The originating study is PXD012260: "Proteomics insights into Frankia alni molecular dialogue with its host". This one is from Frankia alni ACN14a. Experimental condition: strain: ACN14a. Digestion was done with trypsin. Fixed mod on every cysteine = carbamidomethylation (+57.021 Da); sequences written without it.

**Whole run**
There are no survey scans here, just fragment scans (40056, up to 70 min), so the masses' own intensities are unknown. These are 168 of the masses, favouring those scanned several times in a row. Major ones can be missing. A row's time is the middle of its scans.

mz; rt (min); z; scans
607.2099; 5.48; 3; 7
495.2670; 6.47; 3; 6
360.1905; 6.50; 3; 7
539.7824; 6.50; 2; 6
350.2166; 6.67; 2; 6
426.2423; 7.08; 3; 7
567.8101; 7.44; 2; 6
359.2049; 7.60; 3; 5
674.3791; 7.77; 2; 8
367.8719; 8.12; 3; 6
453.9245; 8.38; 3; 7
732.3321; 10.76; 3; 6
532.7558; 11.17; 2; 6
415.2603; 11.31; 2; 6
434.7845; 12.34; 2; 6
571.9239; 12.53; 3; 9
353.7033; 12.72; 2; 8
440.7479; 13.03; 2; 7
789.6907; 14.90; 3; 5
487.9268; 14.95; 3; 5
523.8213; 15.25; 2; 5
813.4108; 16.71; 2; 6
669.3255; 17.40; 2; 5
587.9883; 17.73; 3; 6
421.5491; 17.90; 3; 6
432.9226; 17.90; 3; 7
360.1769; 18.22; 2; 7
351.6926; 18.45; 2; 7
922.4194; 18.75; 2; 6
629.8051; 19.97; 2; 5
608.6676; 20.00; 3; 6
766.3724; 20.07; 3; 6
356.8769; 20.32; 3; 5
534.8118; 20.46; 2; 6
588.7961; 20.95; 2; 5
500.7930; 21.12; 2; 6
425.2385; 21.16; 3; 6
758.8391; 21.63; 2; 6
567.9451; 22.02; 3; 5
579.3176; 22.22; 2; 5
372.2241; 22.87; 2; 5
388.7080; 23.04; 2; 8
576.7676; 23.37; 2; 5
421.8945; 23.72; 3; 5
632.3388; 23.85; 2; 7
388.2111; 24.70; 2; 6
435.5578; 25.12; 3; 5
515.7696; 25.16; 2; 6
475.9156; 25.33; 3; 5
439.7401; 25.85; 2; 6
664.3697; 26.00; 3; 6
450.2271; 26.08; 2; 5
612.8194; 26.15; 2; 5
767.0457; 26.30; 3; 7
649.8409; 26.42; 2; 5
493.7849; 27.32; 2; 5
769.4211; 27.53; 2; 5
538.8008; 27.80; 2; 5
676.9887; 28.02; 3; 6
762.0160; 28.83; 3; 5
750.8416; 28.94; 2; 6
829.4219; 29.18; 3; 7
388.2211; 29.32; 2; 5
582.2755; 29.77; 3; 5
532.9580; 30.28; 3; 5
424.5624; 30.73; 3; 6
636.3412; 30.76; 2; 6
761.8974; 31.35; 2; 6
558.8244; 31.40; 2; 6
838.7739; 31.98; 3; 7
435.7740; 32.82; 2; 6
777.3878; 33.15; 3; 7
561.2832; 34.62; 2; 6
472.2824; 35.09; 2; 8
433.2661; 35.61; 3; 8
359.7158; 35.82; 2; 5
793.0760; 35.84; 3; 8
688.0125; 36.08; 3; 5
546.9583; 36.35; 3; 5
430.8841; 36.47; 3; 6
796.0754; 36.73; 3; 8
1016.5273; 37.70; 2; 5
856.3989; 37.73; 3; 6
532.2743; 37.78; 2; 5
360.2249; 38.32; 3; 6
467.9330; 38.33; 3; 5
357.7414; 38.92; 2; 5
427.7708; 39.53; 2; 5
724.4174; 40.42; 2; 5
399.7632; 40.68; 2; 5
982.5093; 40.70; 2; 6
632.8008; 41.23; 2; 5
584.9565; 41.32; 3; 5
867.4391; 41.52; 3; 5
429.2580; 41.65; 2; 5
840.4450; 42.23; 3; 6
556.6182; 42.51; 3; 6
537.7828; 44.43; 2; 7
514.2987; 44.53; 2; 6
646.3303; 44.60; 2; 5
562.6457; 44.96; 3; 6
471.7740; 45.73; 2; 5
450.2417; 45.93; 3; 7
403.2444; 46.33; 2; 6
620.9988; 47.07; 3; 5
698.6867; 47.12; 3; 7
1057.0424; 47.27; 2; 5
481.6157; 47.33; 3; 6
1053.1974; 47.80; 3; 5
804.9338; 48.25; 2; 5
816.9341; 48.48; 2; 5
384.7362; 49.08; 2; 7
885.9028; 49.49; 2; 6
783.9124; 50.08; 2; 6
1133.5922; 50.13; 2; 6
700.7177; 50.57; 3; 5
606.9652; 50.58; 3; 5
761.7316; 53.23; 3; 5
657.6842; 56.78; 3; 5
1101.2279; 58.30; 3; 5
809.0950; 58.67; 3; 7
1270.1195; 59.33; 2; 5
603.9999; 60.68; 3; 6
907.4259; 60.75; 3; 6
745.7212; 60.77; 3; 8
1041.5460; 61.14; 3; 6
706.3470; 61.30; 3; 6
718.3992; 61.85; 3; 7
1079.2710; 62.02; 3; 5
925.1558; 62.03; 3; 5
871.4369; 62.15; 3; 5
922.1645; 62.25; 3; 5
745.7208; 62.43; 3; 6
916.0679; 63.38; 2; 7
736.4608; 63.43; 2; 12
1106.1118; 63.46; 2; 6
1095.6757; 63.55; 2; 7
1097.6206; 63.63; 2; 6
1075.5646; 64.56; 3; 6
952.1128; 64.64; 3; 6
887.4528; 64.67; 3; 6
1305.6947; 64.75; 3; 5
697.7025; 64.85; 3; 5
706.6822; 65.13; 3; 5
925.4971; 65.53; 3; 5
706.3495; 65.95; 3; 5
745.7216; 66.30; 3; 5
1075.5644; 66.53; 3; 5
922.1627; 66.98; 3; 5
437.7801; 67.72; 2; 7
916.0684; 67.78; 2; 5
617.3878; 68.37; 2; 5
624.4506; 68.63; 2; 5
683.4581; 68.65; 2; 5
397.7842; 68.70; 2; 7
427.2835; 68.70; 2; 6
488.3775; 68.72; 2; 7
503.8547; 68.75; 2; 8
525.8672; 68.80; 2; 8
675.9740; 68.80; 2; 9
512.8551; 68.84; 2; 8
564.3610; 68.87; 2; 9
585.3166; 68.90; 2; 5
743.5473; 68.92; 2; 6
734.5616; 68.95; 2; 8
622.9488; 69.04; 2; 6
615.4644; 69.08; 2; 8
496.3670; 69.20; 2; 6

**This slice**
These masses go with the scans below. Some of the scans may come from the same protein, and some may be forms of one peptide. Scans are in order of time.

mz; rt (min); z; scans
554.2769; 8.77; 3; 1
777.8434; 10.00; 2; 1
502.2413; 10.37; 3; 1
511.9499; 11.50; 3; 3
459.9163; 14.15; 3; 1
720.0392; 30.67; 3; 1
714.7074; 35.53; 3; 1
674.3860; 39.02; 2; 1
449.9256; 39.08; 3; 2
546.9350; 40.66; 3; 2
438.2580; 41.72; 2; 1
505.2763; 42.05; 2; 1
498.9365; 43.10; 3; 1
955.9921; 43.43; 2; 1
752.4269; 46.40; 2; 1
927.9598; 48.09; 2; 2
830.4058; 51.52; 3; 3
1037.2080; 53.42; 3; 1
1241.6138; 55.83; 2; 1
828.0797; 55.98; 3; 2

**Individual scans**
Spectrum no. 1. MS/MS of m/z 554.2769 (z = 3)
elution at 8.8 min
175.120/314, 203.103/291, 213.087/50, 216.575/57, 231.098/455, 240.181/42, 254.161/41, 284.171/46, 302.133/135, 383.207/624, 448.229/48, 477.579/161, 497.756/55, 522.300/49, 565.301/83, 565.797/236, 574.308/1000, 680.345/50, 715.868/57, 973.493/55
Best match: TEAPDPRPAHEERR
Probability: 90%
Matched peaks: {"175.12": "y1", "203.10": "a2", "213.09": "b2-H2O", "231.10": "b2", "254.16": "int. PR", "302.13": "b3", "477.58": "y12+++", "565.30": "y9-H2O++", "565.80": "y9-NH3++", "574.31": "y9++", "680.35": "y11++", "715.87": "y12++"}

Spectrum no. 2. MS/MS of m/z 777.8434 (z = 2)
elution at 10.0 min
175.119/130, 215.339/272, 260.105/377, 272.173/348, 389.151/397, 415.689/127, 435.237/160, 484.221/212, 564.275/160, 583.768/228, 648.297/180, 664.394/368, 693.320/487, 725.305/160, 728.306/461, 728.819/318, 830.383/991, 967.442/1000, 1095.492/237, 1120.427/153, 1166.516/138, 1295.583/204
Best match: VCEAQHHEEYPR
Probability: 99%
Matched peaks: {"175.12": "y1", "260.11": "b2", "272.17": "y2", "389.15": "b3", "415.69": "y6++", "435.24": "y3", "484.22": "y7++", "564.28": "y4", "583.77": "y9++", "648.30": "y10++", "693.32": "y5", "725.31": "b6", "728.31": "y11++", "830.38": "y6", "967.44": "y7", "1095.49": "y8", "1120.43": "b9", "1166.52": "y9", "1295.58": "y10"}

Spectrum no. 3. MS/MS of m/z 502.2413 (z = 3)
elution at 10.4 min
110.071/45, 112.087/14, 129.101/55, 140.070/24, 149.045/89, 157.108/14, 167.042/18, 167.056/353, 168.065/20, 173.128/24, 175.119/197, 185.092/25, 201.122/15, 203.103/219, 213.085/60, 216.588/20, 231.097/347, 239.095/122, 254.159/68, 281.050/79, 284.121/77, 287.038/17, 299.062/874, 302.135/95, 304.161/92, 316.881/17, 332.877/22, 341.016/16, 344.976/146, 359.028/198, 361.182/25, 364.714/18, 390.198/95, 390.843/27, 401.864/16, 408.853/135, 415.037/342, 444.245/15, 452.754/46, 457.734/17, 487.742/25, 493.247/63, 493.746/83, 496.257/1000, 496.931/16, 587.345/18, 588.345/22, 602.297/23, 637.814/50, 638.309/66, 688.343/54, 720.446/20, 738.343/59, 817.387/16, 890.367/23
Compared with scan 1, the neutral mass is about 156.11 Da lighter. Shared peaks include scan 1's b2, b3 and y1. Moved by the same mass, divided by the ion's charge: scan 1's y9++ to 496.26 (y8++ here), y11++ to 602.30 (y10++ here), y12++ to 637.81 (y11++ here).
Best match: TEAPDPRPAHEER
Probability: 99%
Matched peaks: {"110.07": "imm. H", "112.09": "imm. R-NH3", "157.11": "y1-H2O", "175.12": "y1", "203.10": "a2", "213.09": "b2-H2O", "231.10": "b2", "254.16": "int. PR", "284.12": "b3-H2O", "302.14": "b3", "304.16": "y2", "401.86": "y10+++", "487.74": "y8-NH3++", "496.26": "y8++", "602.30": "y10++", "637.81": "y11++"}

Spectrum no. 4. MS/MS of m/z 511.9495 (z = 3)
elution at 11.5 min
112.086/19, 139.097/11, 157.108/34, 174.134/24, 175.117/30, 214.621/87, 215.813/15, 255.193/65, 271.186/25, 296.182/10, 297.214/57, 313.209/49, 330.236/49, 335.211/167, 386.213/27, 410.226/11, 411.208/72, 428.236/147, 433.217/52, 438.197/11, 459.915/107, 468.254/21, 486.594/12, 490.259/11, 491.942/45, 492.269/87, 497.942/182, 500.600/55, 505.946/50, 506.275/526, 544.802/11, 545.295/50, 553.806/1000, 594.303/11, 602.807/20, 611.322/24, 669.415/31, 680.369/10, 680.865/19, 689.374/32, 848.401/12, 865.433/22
Best match: RRDPGPADRPLAGR
Probability: 90%
Matched peaks: {"112.09": "imm. R-NH3", "157.11": "b2++", "175.12": "y1", "214.62": "b3++", "296.18": "b2-NH3", "313.21": "b2", "335.21": "y6++", "410.23": "b3-H2O", "411.21": "b3-NH3", "428.24": "b3", "433.22": "b8++", "438.20": "int. PGPAD", "459.92": "y13+++", "468.25": "y9-NH3++", "505.95": "precursor-H2O+++", "506.28": "precursor-NH3+++", "544.80": "y11-H2O++", "545.30": "y11-NH3++", "553.81": "y11++", "594.30": "int. PGPADR", "602.81": "y12-NH3++", "611.32": "y12++", "669.42": "y6", "680.37": "b13++", "689.37": "y13++", "848.40": "b8-NH3", "865.43": "b8"}

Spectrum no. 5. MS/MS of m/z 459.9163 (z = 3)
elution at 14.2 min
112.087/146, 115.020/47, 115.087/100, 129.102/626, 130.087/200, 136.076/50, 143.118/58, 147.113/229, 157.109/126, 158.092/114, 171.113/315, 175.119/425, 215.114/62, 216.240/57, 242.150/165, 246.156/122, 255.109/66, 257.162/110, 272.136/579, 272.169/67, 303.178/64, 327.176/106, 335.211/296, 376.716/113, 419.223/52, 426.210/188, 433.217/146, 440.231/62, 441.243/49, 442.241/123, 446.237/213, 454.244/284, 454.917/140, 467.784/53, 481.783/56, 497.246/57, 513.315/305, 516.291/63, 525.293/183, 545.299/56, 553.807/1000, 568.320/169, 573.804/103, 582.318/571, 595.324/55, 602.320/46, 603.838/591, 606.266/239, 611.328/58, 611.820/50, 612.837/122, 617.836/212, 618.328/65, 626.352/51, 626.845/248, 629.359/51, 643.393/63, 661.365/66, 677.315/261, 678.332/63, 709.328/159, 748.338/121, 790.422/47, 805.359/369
Against scan 4, the neutral mass is about 156.10 Da lighter. The peaks in common include scan 4's y1, y6++ and y11++. Moved by the same mass, divided by the ion's charge: that scan's b3 to 272.14 (b2 here), b8 to 709.33 (b7 here), b13++ to 602.32 (b12++ here), y6 to 513.32 (y5 here).
Best match: RDPGPADRPLAGR
Probability: 99%
Matched peaks: {"112.09": "imm. R-NH3", "157.11": "y1-H2O", "158.09": "y1-NH3", "175.12": "y1", "215.11": "y2-NH3", "242.15": "int. LAG", "255.11": "b2-NH3", "257.16": "y5++", "272.14": "b2", "303.18": "y3", "335.21": "y6++", "426.21": "b4", "433.22": "b8++", "454.24": "precursor-NH3+++", "513.32": "y5", "545.30": "y11-NH3++", "553.81": "y11++", "573.80": "b11++", "602.32": "b12++", "709.33": "b7"}

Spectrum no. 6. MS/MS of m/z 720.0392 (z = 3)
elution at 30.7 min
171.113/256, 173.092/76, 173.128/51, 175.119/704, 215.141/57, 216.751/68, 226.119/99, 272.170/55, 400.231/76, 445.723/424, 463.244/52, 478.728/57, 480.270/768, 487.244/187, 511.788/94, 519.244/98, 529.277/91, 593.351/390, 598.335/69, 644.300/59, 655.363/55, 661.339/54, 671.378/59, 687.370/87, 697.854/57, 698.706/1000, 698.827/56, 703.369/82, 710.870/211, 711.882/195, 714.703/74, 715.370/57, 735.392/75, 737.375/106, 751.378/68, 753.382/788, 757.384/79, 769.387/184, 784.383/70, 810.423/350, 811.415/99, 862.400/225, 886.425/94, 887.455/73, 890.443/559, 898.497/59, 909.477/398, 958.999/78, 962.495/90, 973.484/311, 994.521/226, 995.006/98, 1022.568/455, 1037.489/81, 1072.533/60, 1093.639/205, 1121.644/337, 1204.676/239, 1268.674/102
Best match: AVEAARPDVLVM[Oxidation]HCLPAHR
Probability: 99%
Matched peaks: {"171.11": "b2", "175.12": "y1", "445.72": "y7++", "463.24": "y4-NH3", "480.27": "y4", "487.24": "y8-CH4SO++", "511.79": "b10++", "519.24": "y8++", "593.35": "y5", "598.34": "b6", "698.71": "precursor-CH4SO+++", "703.37": "b13++", "753.38": "y6", "810.42": "b8", "890.44": "y7", "909.48": "b9", "973.48": "y8-CH4SO", "994.52": "y17++", "1022.57": "b10", "1037.49": "y8", "1093.64": "a11", "1121.64": "b11", "1204.68": "b12-CH4SO", "1268.67": "b12"}

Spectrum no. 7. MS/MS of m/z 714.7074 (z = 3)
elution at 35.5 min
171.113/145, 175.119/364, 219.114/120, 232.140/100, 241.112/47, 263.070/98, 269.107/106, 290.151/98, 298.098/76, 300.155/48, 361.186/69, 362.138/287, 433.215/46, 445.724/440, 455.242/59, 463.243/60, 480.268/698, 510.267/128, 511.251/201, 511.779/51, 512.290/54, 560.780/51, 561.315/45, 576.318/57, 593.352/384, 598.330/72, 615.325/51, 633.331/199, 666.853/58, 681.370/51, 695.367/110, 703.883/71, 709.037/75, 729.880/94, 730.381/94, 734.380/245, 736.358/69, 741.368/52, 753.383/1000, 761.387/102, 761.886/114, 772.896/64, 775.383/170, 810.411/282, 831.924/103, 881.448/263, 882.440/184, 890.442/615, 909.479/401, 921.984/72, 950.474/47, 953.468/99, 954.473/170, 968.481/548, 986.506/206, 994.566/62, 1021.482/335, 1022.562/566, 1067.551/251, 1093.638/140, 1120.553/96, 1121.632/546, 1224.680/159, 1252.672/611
Against scan 6, this peptide measures about 16.00 Da lighter. The peaks in common include that scan's b10, b11, y1, y4, y5, y6, y7 and y7++. Shifted by that mass, divided by the ion's charge: that scan's b12 to 1252.67, b13++ to 695.37, y8 to 1021.48, y17++ to 986.51.
Best match: AVEAARPDVLVMHCLPAHR
Probability: 99%
Matched peaks: {"171.11": "b2", "175.12": "y1", "241.11": "int. MH-CO", "269.11": "int. MH", "298.10": "int. HC", "300.16": "b3", "445.72": "y7++", "455.24": "b9++", "463.24": "y4-NH3", "480.27": "y4", "560.78": "y9++", "561.32": "b11++", "593.35": "y5", "598.33": "b6", "666.85": "y11++", "695.37": "b13++", "709.04": "precursor-NH3+++", "736.36": "y6-NH3", "753.38": "y6", "772.90": "y13++", "775.38": "b14++", "810.41": "b8", "831.92": "b15++", "890.44": "y7", "909.48": "b9", "921.98": "y16++", "986.51": "y17++", "994.57": "a10", "1021.48": "y8", "1022.56": "b10", "1093.64": "a11", "1120.55": "y9", "1121.63": "b11", "1224.68": "a12", "1252.67": "b12"}
Likely also present: VDM[Oxidation]VSFTGSTGVGR, charge 2, m/z 714.84; its peaks: y2 232.14, b3 362.14, y7 633.33, y8 734.38, y9 881.45, y10 968.48, y11 1067.55

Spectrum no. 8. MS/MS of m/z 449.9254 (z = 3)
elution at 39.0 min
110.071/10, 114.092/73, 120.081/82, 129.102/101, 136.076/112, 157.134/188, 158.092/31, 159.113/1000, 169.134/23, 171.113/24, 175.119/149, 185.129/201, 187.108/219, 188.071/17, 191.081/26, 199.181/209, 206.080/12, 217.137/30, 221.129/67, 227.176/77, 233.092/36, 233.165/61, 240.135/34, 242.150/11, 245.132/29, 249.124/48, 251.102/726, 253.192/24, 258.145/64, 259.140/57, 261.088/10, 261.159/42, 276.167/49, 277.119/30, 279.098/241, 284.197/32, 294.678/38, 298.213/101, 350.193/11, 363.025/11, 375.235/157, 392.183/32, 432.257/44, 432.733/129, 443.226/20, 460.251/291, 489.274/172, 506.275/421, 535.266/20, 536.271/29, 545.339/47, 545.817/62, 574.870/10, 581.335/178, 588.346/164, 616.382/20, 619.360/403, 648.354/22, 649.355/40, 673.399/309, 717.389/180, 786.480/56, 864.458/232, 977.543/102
Best match: SVALLFEKPSTR
Probability: 99%
Matched peaks: {"120.08": "imm. F", "157.13": "int. AL-CO", "158.09": "y1-NH3", "159.11": "a2", "171.11": "int. VA", "175.12": "y1", "185.13": "int. AL", "187.11": "b2", "199.18": "int. LL-CO", "227.18": "int. LL", "233.17": "int. LF-CO", "240.14": "b3-H2O", "249.12": "int. FE-CO", "258.15": "b3", "259.14": "y2-NH3", "261.16": "int. LF", "276.17": "y2", "277.12": "int. FE", "284.20": "int. VAL", "294.68": "y5++", "298.21": "int. ALL", "350.19": "y6-H2O++", "432.73": "y7++", "443.23": "y4-NH3", "460.25": "y4", "489.27": "y8++", "545.82": "y9++", "581.34": "y10++", "588.35": "y5", "717.39": "y6", "864.46": "y7", "977.54": "y8"}

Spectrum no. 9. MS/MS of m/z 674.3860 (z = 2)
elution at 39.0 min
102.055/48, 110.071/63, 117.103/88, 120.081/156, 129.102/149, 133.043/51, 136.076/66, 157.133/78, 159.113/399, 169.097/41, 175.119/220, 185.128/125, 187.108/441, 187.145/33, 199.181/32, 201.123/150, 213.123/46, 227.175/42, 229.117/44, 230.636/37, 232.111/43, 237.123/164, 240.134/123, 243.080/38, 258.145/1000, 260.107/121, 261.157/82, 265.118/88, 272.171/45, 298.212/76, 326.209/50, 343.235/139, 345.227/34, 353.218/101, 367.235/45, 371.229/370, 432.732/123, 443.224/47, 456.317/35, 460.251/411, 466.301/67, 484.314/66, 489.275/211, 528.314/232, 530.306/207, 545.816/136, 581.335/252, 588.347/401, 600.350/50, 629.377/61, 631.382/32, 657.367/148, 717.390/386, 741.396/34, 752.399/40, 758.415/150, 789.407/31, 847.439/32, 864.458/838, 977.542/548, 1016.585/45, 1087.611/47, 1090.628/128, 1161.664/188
Same neutral mass as scan 8, at another charge and at about the same time. Recurring here: that scan's y5, y6, y7, y7++, y8, y8++, y9++ and y10++.
Best match: SVALLFEKPSTR
Probability: 99%
Matched peaks: {"102.06": "imm. E", "120.08": "imm. F", "157.13": "int. AL-CO", "159.11": "a2", "169.10": "b2-H2O", "175.12": "y1", "185.13": "int. AL", "187.11": "b2", "199.18": "int. LL-CO", "227.18": "int. LL", "240.13": "b3-H2O", "258.15": "b3", "298.21": "int. ALL", "343.24": "a4", "353.22": "b4-H2O", "371.23": "b4", "432.73": "y7++", "443.22": "y4-NH3", "456.32": "a5", "460.25": "y4", "466.30": "b5-H2O", "484.31": "b5", "489.28": "y8++", "545.82": "y9++", "581.34": "y10++", "588.35": "y5", "631.38": "b6", "717.39": "y6", "847.44": "y7-NH3", "864.46": "y7", "977.54": "y8", "1090.63": "y9", "1161.66": "y10"}

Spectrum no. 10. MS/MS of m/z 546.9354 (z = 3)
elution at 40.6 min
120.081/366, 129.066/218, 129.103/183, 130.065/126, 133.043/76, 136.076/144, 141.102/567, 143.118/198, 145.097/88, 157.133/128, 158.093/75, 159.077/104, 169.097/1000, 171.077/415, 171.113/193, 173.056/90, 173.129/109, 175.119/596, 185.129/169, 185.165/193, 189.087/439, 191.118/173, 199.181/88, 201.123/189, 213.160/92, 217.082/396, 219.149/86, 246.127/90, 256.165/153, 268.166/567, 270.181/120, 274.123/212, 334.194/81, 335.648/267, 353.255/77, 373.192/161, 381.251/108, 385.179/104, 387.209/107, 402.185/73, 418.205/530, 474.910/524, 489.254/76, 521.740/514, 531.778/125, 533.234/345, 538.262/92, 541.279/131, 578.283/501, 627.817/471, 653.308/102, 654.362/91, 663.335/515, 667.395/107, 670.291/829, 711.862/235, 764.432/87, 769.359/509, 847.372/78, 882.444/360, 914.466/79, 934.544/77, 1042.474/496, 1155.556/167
Best match: TDPAVICLVHDGADR
Probability: 99%
Matched peaks: {"129.07": "int. GA", "133.04": "imm. C(cam)", "141.10": "int. PA-CO", "143.12": "int. AV-CO", "158.09": "y1-NH3", "169.10": "int. PA", "171.11": "int. AV", "173.06": "int. DG", "175.12": "y1", "185.17": "int. VI-CO", "189.09": "a2", "213.16": "int. VI", "217.08": "b2", "246.13": "int. IC-CO", "268.17": "int. PAV", "274.12": "int. IC", "335.65": "y6++", "373.19": "int. VIC", "381.25": "int. PAVI", "387.21": "int. ICL", "418.21": "y4", "474.91": "y13+++", "521.74": "y9++", "533.23": "y5", "541.28": "int. PAVIC", "578.28": "y10++", "627.82": "y11++", "654.36": "int. PAVICL", "663.34": "y12++", "670.29": "y6", "711.86": "y13++", "769.36": "y7", "882.44": "y8", "1042.47": "y9", "1155.56": "y10"}

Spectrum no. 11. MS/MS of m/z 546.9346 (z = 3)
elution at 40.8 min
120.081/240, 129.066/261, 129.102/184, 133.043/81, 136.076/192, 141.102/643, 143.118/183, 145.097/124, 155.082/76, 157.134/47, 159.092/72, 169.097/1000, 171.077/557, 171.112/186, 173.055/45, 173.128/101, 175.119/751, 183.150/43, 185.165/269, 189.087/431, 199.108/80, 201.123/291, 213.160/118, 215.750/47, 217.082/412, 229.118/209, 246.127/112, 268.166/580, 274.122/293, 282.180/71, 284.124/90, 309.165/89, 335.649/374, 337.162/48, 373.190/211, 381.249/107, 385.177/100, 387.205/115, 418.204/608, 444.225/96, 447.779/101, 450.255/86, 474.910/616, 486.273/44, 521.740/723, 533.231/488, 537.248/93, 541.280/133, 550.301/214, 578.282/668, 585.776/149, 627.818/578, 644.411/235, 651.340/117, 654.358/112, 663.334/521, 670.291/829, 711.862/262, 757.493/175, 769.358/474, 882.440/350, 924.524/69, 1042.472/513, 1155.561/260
Same precursor as scan 10 and at about the same time. The peaks in common include scan 10's y9, y9++, y10, y10++, y11++, y12++, y13++ and y13+++.
Best match: TDPAVICLVHDGADR
Probability: 99%
Matched peaks: {"129.07": "int. GA", "133.04": "imm. C(cam)", "141.10": "int. PA-CO", "143.12": "int. AV-CO", "169.10": "int. PA", "171.11": "int. AV", "173.06": "int. DG", "175.12": "y1", "185.17": "int. VI-CO", "189.09": "a2", "213.16": "int. VI", "217.08": "b2", "246.13": "int. IC-CO", "268.17": "int. PAV", "274.12": "int. IC", "284.12": "int. DPA", "335.65": "y6++", "373.19": "int. VIC", "381.25": "int. PAVI", "387.21": "int. ICL", "418.20": "y4", "444.23": "int. AVIC", "474.91": "y13+++", "486.27": "int. VICL", "521.74": "y9++", "533.23": "y5", "541.28": "int. PAVIC", "578.28": "y10++", "627.82": "y11++", "663.33": "y12++", "670.29": "y6", "711.86": "y13++", "769.36": "y7", "882.44": "y8", "1042.47": "y9", "1155.56": "y10"}

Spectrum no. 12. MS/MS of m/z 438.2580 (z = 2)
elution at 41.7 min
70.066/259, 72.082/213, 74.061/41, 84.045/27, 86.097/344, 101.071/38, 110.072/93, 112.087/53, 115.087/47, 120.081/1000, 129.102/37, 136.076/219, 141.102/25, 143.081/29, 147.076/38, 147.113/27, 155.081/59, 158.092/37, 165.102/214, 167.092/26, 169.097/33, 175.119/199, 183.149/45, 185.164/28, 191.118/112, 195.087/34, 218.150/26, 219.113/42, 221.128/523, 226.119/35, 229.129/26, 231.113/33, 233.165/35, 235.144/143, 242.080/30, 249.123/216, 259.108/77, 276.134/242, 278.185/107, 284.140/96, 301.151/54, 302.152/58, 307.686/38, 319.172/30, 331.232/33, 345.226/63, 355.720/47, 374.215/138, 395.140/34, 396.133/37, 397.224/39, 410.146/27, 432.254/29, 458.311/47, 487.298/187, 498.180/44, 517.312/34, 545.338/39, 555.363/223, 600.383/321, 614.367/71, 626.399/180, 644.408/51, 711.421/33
Best match: FQLLGAAR
Probability: 99%
Matched peaks: {"84.05": "imm. Q-NH3", "86.10": "imm. L/I", "101.07": "imm. Q", "112.09": "imm. R-NH3", "120.08": "imm. F", "158.09": "y1-NH3", "175.12": "y1", "229.13": "y2-NH3", "259.11": "b2-NH3", "276.13": "b2", "374.22": "y4", "487.30": "y5", "600.38": "y6", "711.42": "y7-NH3"}
Likely also present: TFAPIGIR, charge 2, m/z 437.76; its peaks: b2 249.12, y3 345.23, y4 458.31, y5 555.36, y6 626.40

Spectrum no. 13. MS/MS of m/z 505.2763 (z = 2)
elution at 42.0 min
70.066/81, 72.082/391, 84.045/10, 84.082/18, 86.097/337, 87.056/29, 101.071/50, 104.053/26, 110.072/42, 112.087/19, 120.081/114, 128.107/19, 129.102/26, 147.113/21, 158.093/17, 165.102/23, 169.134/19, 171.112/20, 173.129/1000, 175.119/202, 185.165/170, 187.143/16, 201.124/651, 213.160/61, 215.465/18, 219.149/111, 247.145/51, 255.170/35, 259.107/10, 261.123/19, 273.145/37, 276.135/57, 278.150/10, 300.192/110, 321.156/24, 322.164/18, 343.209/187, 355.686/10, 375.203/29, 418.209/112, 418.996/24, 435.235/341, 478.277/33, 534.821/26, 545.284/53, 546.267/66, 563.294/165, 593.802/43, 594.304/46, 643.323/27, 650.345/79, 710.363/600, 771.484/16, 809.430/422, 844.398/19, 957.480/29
Best match: SLVFQPYR
Probability: 99%
Matched peaks: {"70.07": "imm. P", "72.08": "imm. V", "84.05": "imm. Q-NH3", "86.10": "imm. L/I", "101.07": "imm. Q", "112.09": "imm. R-NH3", "120.08": "imm. F", "158.09": "y1-NH3", "173.13": "a2", "175.12": "y1", "185.17": "int. LV-CO", "201.12": "b2", "213.16": "int. LV", "219.15": "int. VF-CO", "247.15": "int. VF", "261.12": "int. PY", "276.14": "int. FQ", "300.19": "b3", "321.16": "y2-NH3", "355.69": "y5++", "375.20": "int. VFQ", "418.21": "y3-NH3", "435.24": "y3", "545.28": "y4-H2O", "546.27": "y4-NH3", "563.29": "y4", "710.36": "y5", "809.43": "y6"}

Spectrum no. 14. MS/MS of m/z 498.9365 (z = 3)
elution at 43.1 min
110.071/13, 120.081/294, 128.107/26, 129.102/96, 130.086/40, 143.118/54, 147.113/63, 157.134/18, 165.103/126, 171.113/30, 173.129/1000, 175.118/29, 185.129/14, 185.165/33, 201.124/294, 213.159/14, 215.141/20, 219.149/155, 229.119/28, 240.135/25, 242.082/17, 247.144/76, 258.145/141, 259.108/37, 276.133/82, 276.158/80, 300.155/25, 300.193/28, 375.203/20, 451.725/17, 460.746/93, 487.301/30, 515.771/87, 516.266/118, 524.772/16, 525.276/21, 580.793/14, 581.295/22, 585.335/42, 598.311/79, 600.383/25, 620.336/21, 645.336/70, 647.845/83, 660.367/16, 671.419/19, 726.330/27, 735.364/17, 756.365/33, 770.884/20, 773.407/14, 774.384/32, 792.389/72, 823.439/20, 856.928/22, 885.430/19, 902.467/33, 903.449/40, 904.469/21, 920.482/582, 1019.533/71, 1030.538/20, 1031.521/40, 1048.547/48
Relative to scan 13, the neutral mass is about 485.25 Da heavier. Shared peaks include scan 13's b2 and b3. Shifted by that mass, divided by the ion's charge: scan 13's y1 to 660.37 (y5 here), y3 to 920.48 (y7 here), y4 to 1048.55 (y8 here), y5++ to 598.31 (y9++ here).
Best match: SLVFQPYRLDEK
Probability: 99%
Matched peaks: {"120.08": "imm. F", "129.10": "y1-H2O", "130.09": "y1-NH3", "147.11": "y1", "173.13": "a2", "185.17": "int. LV-CO", "201.12": "b2", "213.16": "int. LV", "219.15": "int. VF-CO", "229.12": "int. LD", "247.14": "int. VF", "258.15": "y2-H2O", "276.13": "int. FQ", "276.16": "y2", "300.19": "b3", "375.20": "int. VFQ", "460.75": "y7++", "515.77": "y8-H2O++", "516.27": "y8-NH3++", "524.77": "y8++", "525.28": "y8++ isotope", "598.31": "y9++", "645.34": "int. PYRLD", "647.85": "y10++", "660.37": "y5", "774.38": "int. PYRLDE", "823.44": "y6", "902.47": "y7-H2O", "903.45": "y7-NH3", "920.48": "y7", "1030.54": "y8-H2O", "1031.52": "y8-NH3", "1048.55": "y8"}
Likely also present: MHELSGAVALAQLR, charge 3, m/z 499.27; its peaks: y1 175.12, y4 487.30, y5 600.38, y6 671.42, b7 726.33

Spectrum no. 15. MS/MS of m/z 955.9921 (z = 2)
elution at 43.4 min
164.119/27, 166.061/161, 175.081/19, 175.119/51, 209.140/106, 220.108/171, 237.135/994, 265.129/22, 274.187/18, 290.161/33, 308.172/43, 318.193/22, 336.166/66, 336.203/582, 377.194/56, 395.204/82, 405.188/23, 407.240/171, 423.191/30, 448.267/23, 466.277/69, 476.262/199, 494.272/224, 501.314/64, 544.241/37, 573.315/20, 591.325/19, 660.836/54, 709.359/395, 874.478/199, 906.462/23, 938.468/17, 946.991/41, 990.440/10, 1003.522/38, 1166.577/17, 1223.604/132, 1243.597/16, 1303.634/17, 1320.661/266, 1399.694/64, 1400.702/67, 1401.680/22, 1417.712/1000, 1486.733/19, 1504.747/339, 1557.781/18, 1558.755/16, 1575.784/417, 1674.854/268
Best match: VHVASPPGYEPFEQVVR
Probability: 99%
Matched peaks: {"175.12": "y1", "209.14": "a2", "237.14": "b2", "274.19": "y2", "308.17": "int. HVA", "318.19": "b3-H2O", "336.20": "b3", "395.20": "int. HVAS", "407.24": "b4", "466.28": "a5", "476.26": "b5-H2O", "494.27": "b5", "501.31": "y4", "544.24": "int. PPGYE", "573.32": "b6-H2O", "591.33": "b6", "660.84": "y11++", "709.36": "y12++", "874.48": "y7", "906.46": "y16++", "946.99": "precursor-H2O++", "1003.52": "y8", "1166.58": "y9", "1223.60": "y10", "1303.63": "y11-NH3", "1320.66": "y11", "1399.69": "y12-H2O", "1400.70": "y12-H2O isotope", "1417.71": "y12", "1486.73": "y13-H2O", "1504.75": "y13", "1557.78": "y14-H2O", "1558.76": "y14-NH3", "1575.78": "y14", "1674.85": "y15"}

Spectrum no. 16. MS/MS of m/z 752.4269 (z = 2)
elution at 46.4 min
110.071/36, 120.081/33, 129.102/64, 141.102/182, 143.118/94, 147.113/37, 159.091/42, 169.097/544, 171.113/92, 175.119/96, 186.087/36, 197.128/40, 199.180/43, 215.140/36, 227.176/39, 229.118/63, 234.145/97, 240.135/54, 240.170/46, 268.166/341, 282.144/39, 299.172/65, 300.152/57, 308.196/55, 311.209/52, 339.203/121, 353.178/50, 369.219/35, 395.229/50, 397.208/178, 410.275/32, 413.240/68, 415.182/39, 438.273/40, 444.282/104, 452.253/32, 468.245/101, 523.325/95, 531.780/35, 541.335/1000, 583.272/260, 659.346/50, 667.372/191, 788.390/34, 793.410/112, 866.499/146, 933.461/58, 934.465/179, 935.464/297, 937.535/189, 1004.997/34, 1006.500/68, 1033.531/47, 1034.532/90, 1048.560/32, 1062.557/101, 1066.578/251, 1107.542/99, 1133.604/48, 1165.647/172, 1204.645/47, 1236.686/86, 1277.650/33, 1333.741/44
Best match: VAPAVEADPLPPLSK
Probability: 99%
Matched peaks: {"129.10": "y1-H2O", "141.10": "int. AP-CO", "143.12": "a2", "147.11": "y1", "169.10": "int. AP", "171.11": "b2", "229.12": "int. VE", "234.15": "y2", "240.14": "int. APA", "240.17": "a3", "268.17": "b3", "308.20": "int. PLP", "311.21": "a4", "339.20": "b4", "395.23": "int. PPLS", "397.21": "int. PAVE", "410.28": "a5", "415.18": "int. VEAD", "438.27": "b5", "444.28": "y4", "468.25": "int. PAVEA", "523.33": "y5-H2O", "541.34": "y5", "583.27": "int. PAVEAD", "667.37": "y13++", "866.50": "y8", "937.54": "y9", "1048.56": "y10-H2O", "1066.58": "y10", "1165.65": "y11", "1236.69": "y12", "1333.74": "y13"}
Likely also present: ELGVTAFEGAEVQR, charge 2, m/z 753.38; its peaks: y1 175.12, y6 659.35, y7 788.39, y8 935.46, y9 1006.50, y10 1107.54

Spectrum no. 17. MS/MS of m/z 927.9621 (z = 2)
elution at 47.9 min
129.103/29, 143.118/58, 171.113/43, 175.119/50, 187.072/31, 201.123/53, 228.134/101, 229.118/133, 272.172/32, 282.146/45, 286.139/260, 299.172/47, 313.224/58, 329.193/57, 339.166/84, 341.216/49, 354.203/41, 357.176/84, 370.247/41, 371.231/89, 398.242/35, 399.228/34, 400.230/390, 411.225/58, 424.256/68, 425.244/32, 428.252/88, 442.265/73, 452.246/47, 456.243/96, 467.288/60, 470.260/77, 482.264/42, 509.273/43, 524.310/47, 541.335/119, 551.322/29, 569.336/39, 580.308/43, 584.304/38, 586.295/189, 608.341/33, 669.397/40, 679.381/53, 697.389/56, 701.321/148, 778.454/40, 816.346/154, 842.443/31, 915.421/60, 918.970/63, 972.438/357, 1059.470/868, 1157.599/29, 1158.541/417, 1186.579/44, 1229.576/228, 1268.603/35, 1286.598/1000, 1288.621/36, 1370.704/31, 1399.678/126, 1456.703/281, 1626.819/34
Best match: VEGLGIGAVSGVDDADAGPR
Probability: 99%
Matched peaks: {"143.12": "int. GL-CO", "171.11": "int. GL", "175.12": "y1", "187.07": "int. EG", "201.12": "a2", "228.13": "int. GLG", "229.12": "b2", "272.17": "y2", "286.14": "b3", "299.17": "int. GIGA", "329.19": "y3", "341.22": "int. GLGI", "357.18": "int. EGLG", "371.23": "a4", "399.23": "b4", "400.23": "y4", "428.25": "a5", "456.24": "b5", "551.32": "b6-H2O", "586.30": "y6", "608.34": "b7-H2O", "669.40": "a8", "679.38": "b8-H2O", "697.39": "b8", "701.32": "y7", "778.45": "b9-H2O", "816.35": "y8", "915.42": "y9", "972.44": "y10", "1059.47": "y11", "1158.54": "y12", "1229.58": "y13", "1286.60": "y14", "1399.68": "y15", "1456.70": "y16", "1626.82": "y18"}

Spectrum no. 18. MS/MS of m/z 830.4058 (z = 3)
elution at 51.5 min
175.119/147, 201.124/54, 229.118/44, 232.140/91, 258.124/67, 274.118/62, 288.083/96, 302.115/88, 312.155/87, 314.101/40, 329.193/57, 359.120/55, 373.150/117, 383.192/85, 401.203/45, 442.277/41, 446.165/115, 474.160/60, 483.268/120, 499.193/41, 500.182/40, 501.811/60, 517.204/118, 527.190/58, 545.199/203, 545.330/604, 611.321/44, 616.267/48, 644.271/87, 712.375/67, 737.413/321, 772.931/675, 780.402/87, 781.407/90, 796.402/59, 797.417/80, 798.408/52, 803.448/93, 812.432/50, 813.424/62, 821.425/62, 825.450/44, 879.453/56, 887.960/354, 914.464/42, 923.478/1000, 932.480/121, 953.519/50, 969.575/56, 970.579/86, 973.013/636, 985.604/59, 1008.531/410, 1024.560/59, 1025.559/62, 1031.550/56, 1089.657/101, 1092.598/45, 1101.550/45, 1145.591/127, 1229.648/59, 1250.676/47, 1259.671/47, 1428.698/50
Best match: GDDWAVADDAPATDSPPPIRLPGR
Probability: 99%
Matched peaks: {"175.12": "y1", "232.14": "y2", "258.12": "int. WA", "274.12": "int. DW-CO", "288.08": "b3", "302.12": "int. DW", "329.19": "y3", "373.15": "int. DWA", "442.28": "y4", "446.17": "a4", "474.16": "b4", "501.81": "y9++", "517.20": "a5", "527.19": "b5-H2O", "545.20": "b5", "545.33": "y10++", "644.27": "b6", "737.41": "y14++", "772.93": "y15++", "879.45": "y17-NH3++", "887.96": "y17++", "914.46": "y18-H2O++", "923.48": "y18++", "973.01": "y19++", "985.60": "y9-NH3", "1008.53": "y20++", "1089.66": "y10"}

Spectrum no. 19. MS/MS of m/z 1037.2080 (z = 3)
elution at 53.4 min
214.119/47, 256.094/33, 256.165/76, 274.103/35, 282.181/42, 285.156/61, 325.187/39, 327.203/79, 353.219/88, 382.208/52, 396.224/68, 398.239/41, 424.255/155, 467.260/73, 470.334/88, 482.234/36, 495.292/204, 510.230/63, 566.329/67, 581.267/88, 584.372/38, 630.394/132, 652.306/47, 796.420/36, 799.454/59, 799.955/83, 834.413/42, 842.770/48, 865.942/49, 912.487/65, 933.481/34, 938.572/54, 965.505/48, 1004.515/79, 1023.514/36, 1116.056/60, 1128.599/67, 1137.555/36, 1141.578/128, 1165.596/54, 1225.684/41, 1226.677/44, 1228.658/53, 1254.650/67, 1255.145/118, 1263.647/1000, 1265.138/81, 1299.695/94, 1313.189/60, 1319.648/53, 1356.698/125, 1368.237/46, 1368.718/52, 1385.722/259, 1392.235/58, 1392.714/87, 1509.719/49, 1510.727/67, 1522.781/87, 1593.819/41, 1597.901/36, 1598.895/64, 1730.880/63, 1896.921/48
Best match: LAAAASVPVVNALSDHAHPCQALADLQTIR
Probability: 90%
Matched peaks: {"214.12": "int. VN", "256.17": "b3", "285.16": "int. VNA", "327.20": "b4", "398.24": "b5", "467.26": "b6-H2O", "566.33": "b7-H2O", "630.39": "y5", "865.94": "y15++", "1023.51": "y18++", "1116.06": "y20++", "1165.60": "y21++", "1254.65": "y23-H2O++", "1255.15": "y23-NH3++", "1263.65": "y23++", "1313.19": "y24++", "1356.70": "y25++", "1385.72": "y12", "1522.78": "y13", "1593.82": "y14", "1730.88": "y15"}

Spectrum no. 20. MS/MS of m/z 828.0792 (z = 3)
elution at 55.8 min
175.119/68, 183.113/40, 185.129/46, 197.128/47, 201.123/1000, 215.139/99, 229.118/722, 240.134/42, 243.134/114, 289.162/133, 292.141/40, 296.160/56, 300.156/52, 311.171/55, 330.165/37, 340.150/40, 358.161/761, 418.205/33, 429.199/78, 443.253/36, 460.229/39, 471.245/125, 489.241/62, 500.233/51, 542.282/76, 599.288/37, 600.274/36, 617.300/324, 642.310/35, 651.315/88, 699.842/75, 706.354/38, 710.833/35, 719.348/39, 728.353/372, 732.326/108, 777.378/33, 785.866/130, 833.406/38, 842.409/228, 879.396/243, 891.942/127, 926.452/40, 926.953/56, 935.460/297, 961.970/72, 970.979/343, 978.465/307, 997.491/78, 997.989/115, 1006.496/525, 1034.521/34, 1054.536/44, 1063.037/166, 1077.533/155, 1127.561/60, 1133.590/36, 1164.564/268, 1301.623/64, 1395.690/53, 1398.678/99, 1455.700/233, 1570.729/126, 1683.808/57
Best match: DLEIAASVLDGPHSVVFDQAENR
Probability: 99%
Matched peaks: {"175.12": "y1", "185.13": "int. IA", "201.12": "a2", "215.14": "int. LE-CO", "229.12": "b2", "243.13": "int. LE", "289.16": "y2", "292.14": "int. GPH", "330.17": "a3", "340.15": "b3-H2O", "358.16": "b3", "418.21": "y3", "443.25": "a4", "471.25": "b4", "489.24": "y4", "542.28": "b5", "599.29": "y5-H2O", "600.27": "y5-NH3", "617.30": "y5", "642.31": "y11-H2O++", "651.32": "y11++", "699.84": "y12++", "719.35": "y13-H2O++", "728.35": "y13++", "732.33": "y6", "785.87": "y14++", "833.41": "y15-H2O++", "842.41": "y15++", "879.40": "y7", "891.94": "y16++", "926.45": "y17-H2O++", "926.95": "y17-NH3++", "935.46": "y17++", "961.97": "y18-H2O++", "970.98": "y18++", "978.47": "y8", "997.49": "b19++", "997.99": "y19-NH3++", "1006.50": "y19++", "1063.04": "y20++", "1077.53": "y9", "1127.56": "y21++", "1164.56": "y10", "1301.62": "y11", "1398.68": "y12", "1455.70": "y13", "1570.73": "y14", "1683.81": "y15"}

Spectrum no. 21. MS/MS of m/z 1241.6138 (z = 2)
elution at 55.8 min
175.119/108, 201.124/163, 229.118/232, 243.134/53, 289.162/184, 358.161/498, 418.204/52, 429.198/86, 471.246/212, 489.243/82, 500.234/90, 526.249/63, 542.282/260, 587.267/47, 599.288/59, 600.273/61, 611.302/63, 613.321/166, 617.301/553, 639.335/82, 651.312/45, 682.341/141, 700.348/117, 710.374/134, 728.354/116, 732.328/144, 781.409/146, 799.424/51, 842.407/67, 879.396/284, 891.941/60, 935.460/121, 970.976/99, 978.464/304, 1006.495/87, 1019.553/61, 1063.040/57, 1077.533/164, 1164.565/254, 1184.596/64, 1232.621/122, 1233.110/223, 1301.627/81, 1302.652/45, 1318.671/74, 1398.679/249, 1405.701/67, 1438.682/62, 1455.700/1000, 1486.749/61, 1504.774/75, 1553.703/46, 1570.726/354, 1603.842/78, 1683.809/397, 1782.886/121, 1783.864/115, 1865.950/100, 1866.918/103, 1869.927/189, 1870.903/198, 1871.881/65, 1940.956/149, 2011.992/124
Same neutral mass as scan 20, in a different charge state and at about the same time. The peaks in common include scan 20's y14, y15, y15++, y16++, y17++, y18++, y19++ and y20++.
Best match: DLEIAASVLDGPHSVVFDQAENR
Probability: 99%
Matched peaks: {"175.12": "y1", "201.12": "a2", "229.12": "b2", "243.13": "int. LE", "289.16": "y2", "358.16": "b3", "418.20": "y3", "471.25": "b4", "489.24": "y4", "542.28": "b5", "599.29": "y5-H2O", "600.27": "y5-NH3", "613.32": "b6", "617.30": "y5", "651.31": "y11++", "682.34": "b7-H2O", "700.35": "b7", "728.35": "y13++", "732.33": "y6", "781.41": "b8-H2O", "799.42": "b8", "842.41": "y15++", "879.40": "y7", "891.94": "y16++", "935.46": "y17++", "970.98": "y18++", "978.46": "y8", "1006.50": "y19++", "1063.04": "y20++", "1077.53": "y9", "1164.57": "y10", "1232.62": "precursor-H2O++", "1233.11": "precursor-NH3++", "1301.63": "y11", "1318.67": "b13", "1398.68": "y12", "1405.70": "b14", "1438.68": "y13-NH3", "1455.70": "y13", "1486.75": "b15-H2O", "1504.77": "b15", "1553.70": "y14-NH3", "1570.73": "y14", "1603.84": "b16", "1683.81": "y15", "1782.89": "y16", "1869.93": "y17", "1940.96": "y18", "2011.99": "y19"}

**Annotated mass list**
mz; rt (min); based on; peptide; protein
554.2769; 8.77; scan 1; TEAPDPRPAHEERR; Transcriptional regulator (TetR-family) (Q0RCZ5)
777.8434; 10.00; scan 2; VCEAQHHEEYPR; NAD(+) diphosphatase (Q0RTM5)
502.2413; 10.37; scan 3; TEAPDPRPAHEER; Transcriptional regulator (TetR-family) (Q0RCZ5)
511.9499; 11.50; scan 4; RRDPGPADRPLAGR; argF
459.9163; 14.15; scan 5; RDPGPADRPLAGR; argF
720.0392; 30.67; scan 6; AVEAARPDVLVM[Oxidation]HCLPAHR; argF
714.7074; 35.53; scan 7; AVEAARPDVLVMHCLPAHR; argF
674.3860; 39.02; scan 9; SVALLFEKPSTR; argF
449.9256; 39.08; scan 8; SVALLFEKPSTR; argF
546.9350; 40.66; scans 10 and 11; TDPAVICLVHDGADR; NAD(+) diphosphatase (Q0RTM5)
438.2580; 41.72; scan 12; FQLLGAAR; Transcriptional regulator (TetR-family) (Q0RCZ5)
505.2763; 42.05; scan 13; SLVFQPYR; argF
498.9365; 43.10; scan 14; SLVFQPYRLDEK; argF
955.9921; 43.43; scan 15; VHVASPPGYEPFEQVVR; argF
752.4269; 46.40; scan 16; VAPAVEADPLPPLSK; Outer membrane protein (Q0RSN8)
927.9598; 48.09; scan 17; VEGLGIGAVSGVDDADAGPR; NAD(+) diphosphatase (Q0RTM5)
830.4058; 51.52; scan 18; GDDWAVADDAPATDSPPPIRLPGR; NAD(+) diphosphatase (Q0RTM5)
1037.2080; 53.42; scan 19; LAAAASVPVVNALSDHAHPCQALADLQTIR; argF
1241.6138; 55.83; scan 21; DLEIAASVLDGPHSVVFDQAENR; argF
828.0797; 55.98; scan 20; DLEIAASVLDGPHSVVFDQAENR; argF

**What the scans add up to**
- Scans 1, 3 and 12: 3 peptides of Transcriptional regulator (TetR-family) (FRAAL6055, Q0RCZ5). These scans cover residues 25-32 and 209-222 of its 225 residues.
- Scans 2, 10, 11, 17 and 18: 4 peptides of NAD(+) diphosphatase (FRAAL0398, Q0RTM5). These scans cover residues 65-84, 182-208 and 307-330 of its 345 residues.
- Scans 4, 5, 6, 7, 8, 9, 13, 14, 15, 19, 20 and 21: 9 peptides of Ornithine carbamoyltransferase (argF, Q0RFB0). These scans cover residues 31-56, 115-144, 179-195 and 242-295 of its 342 residues.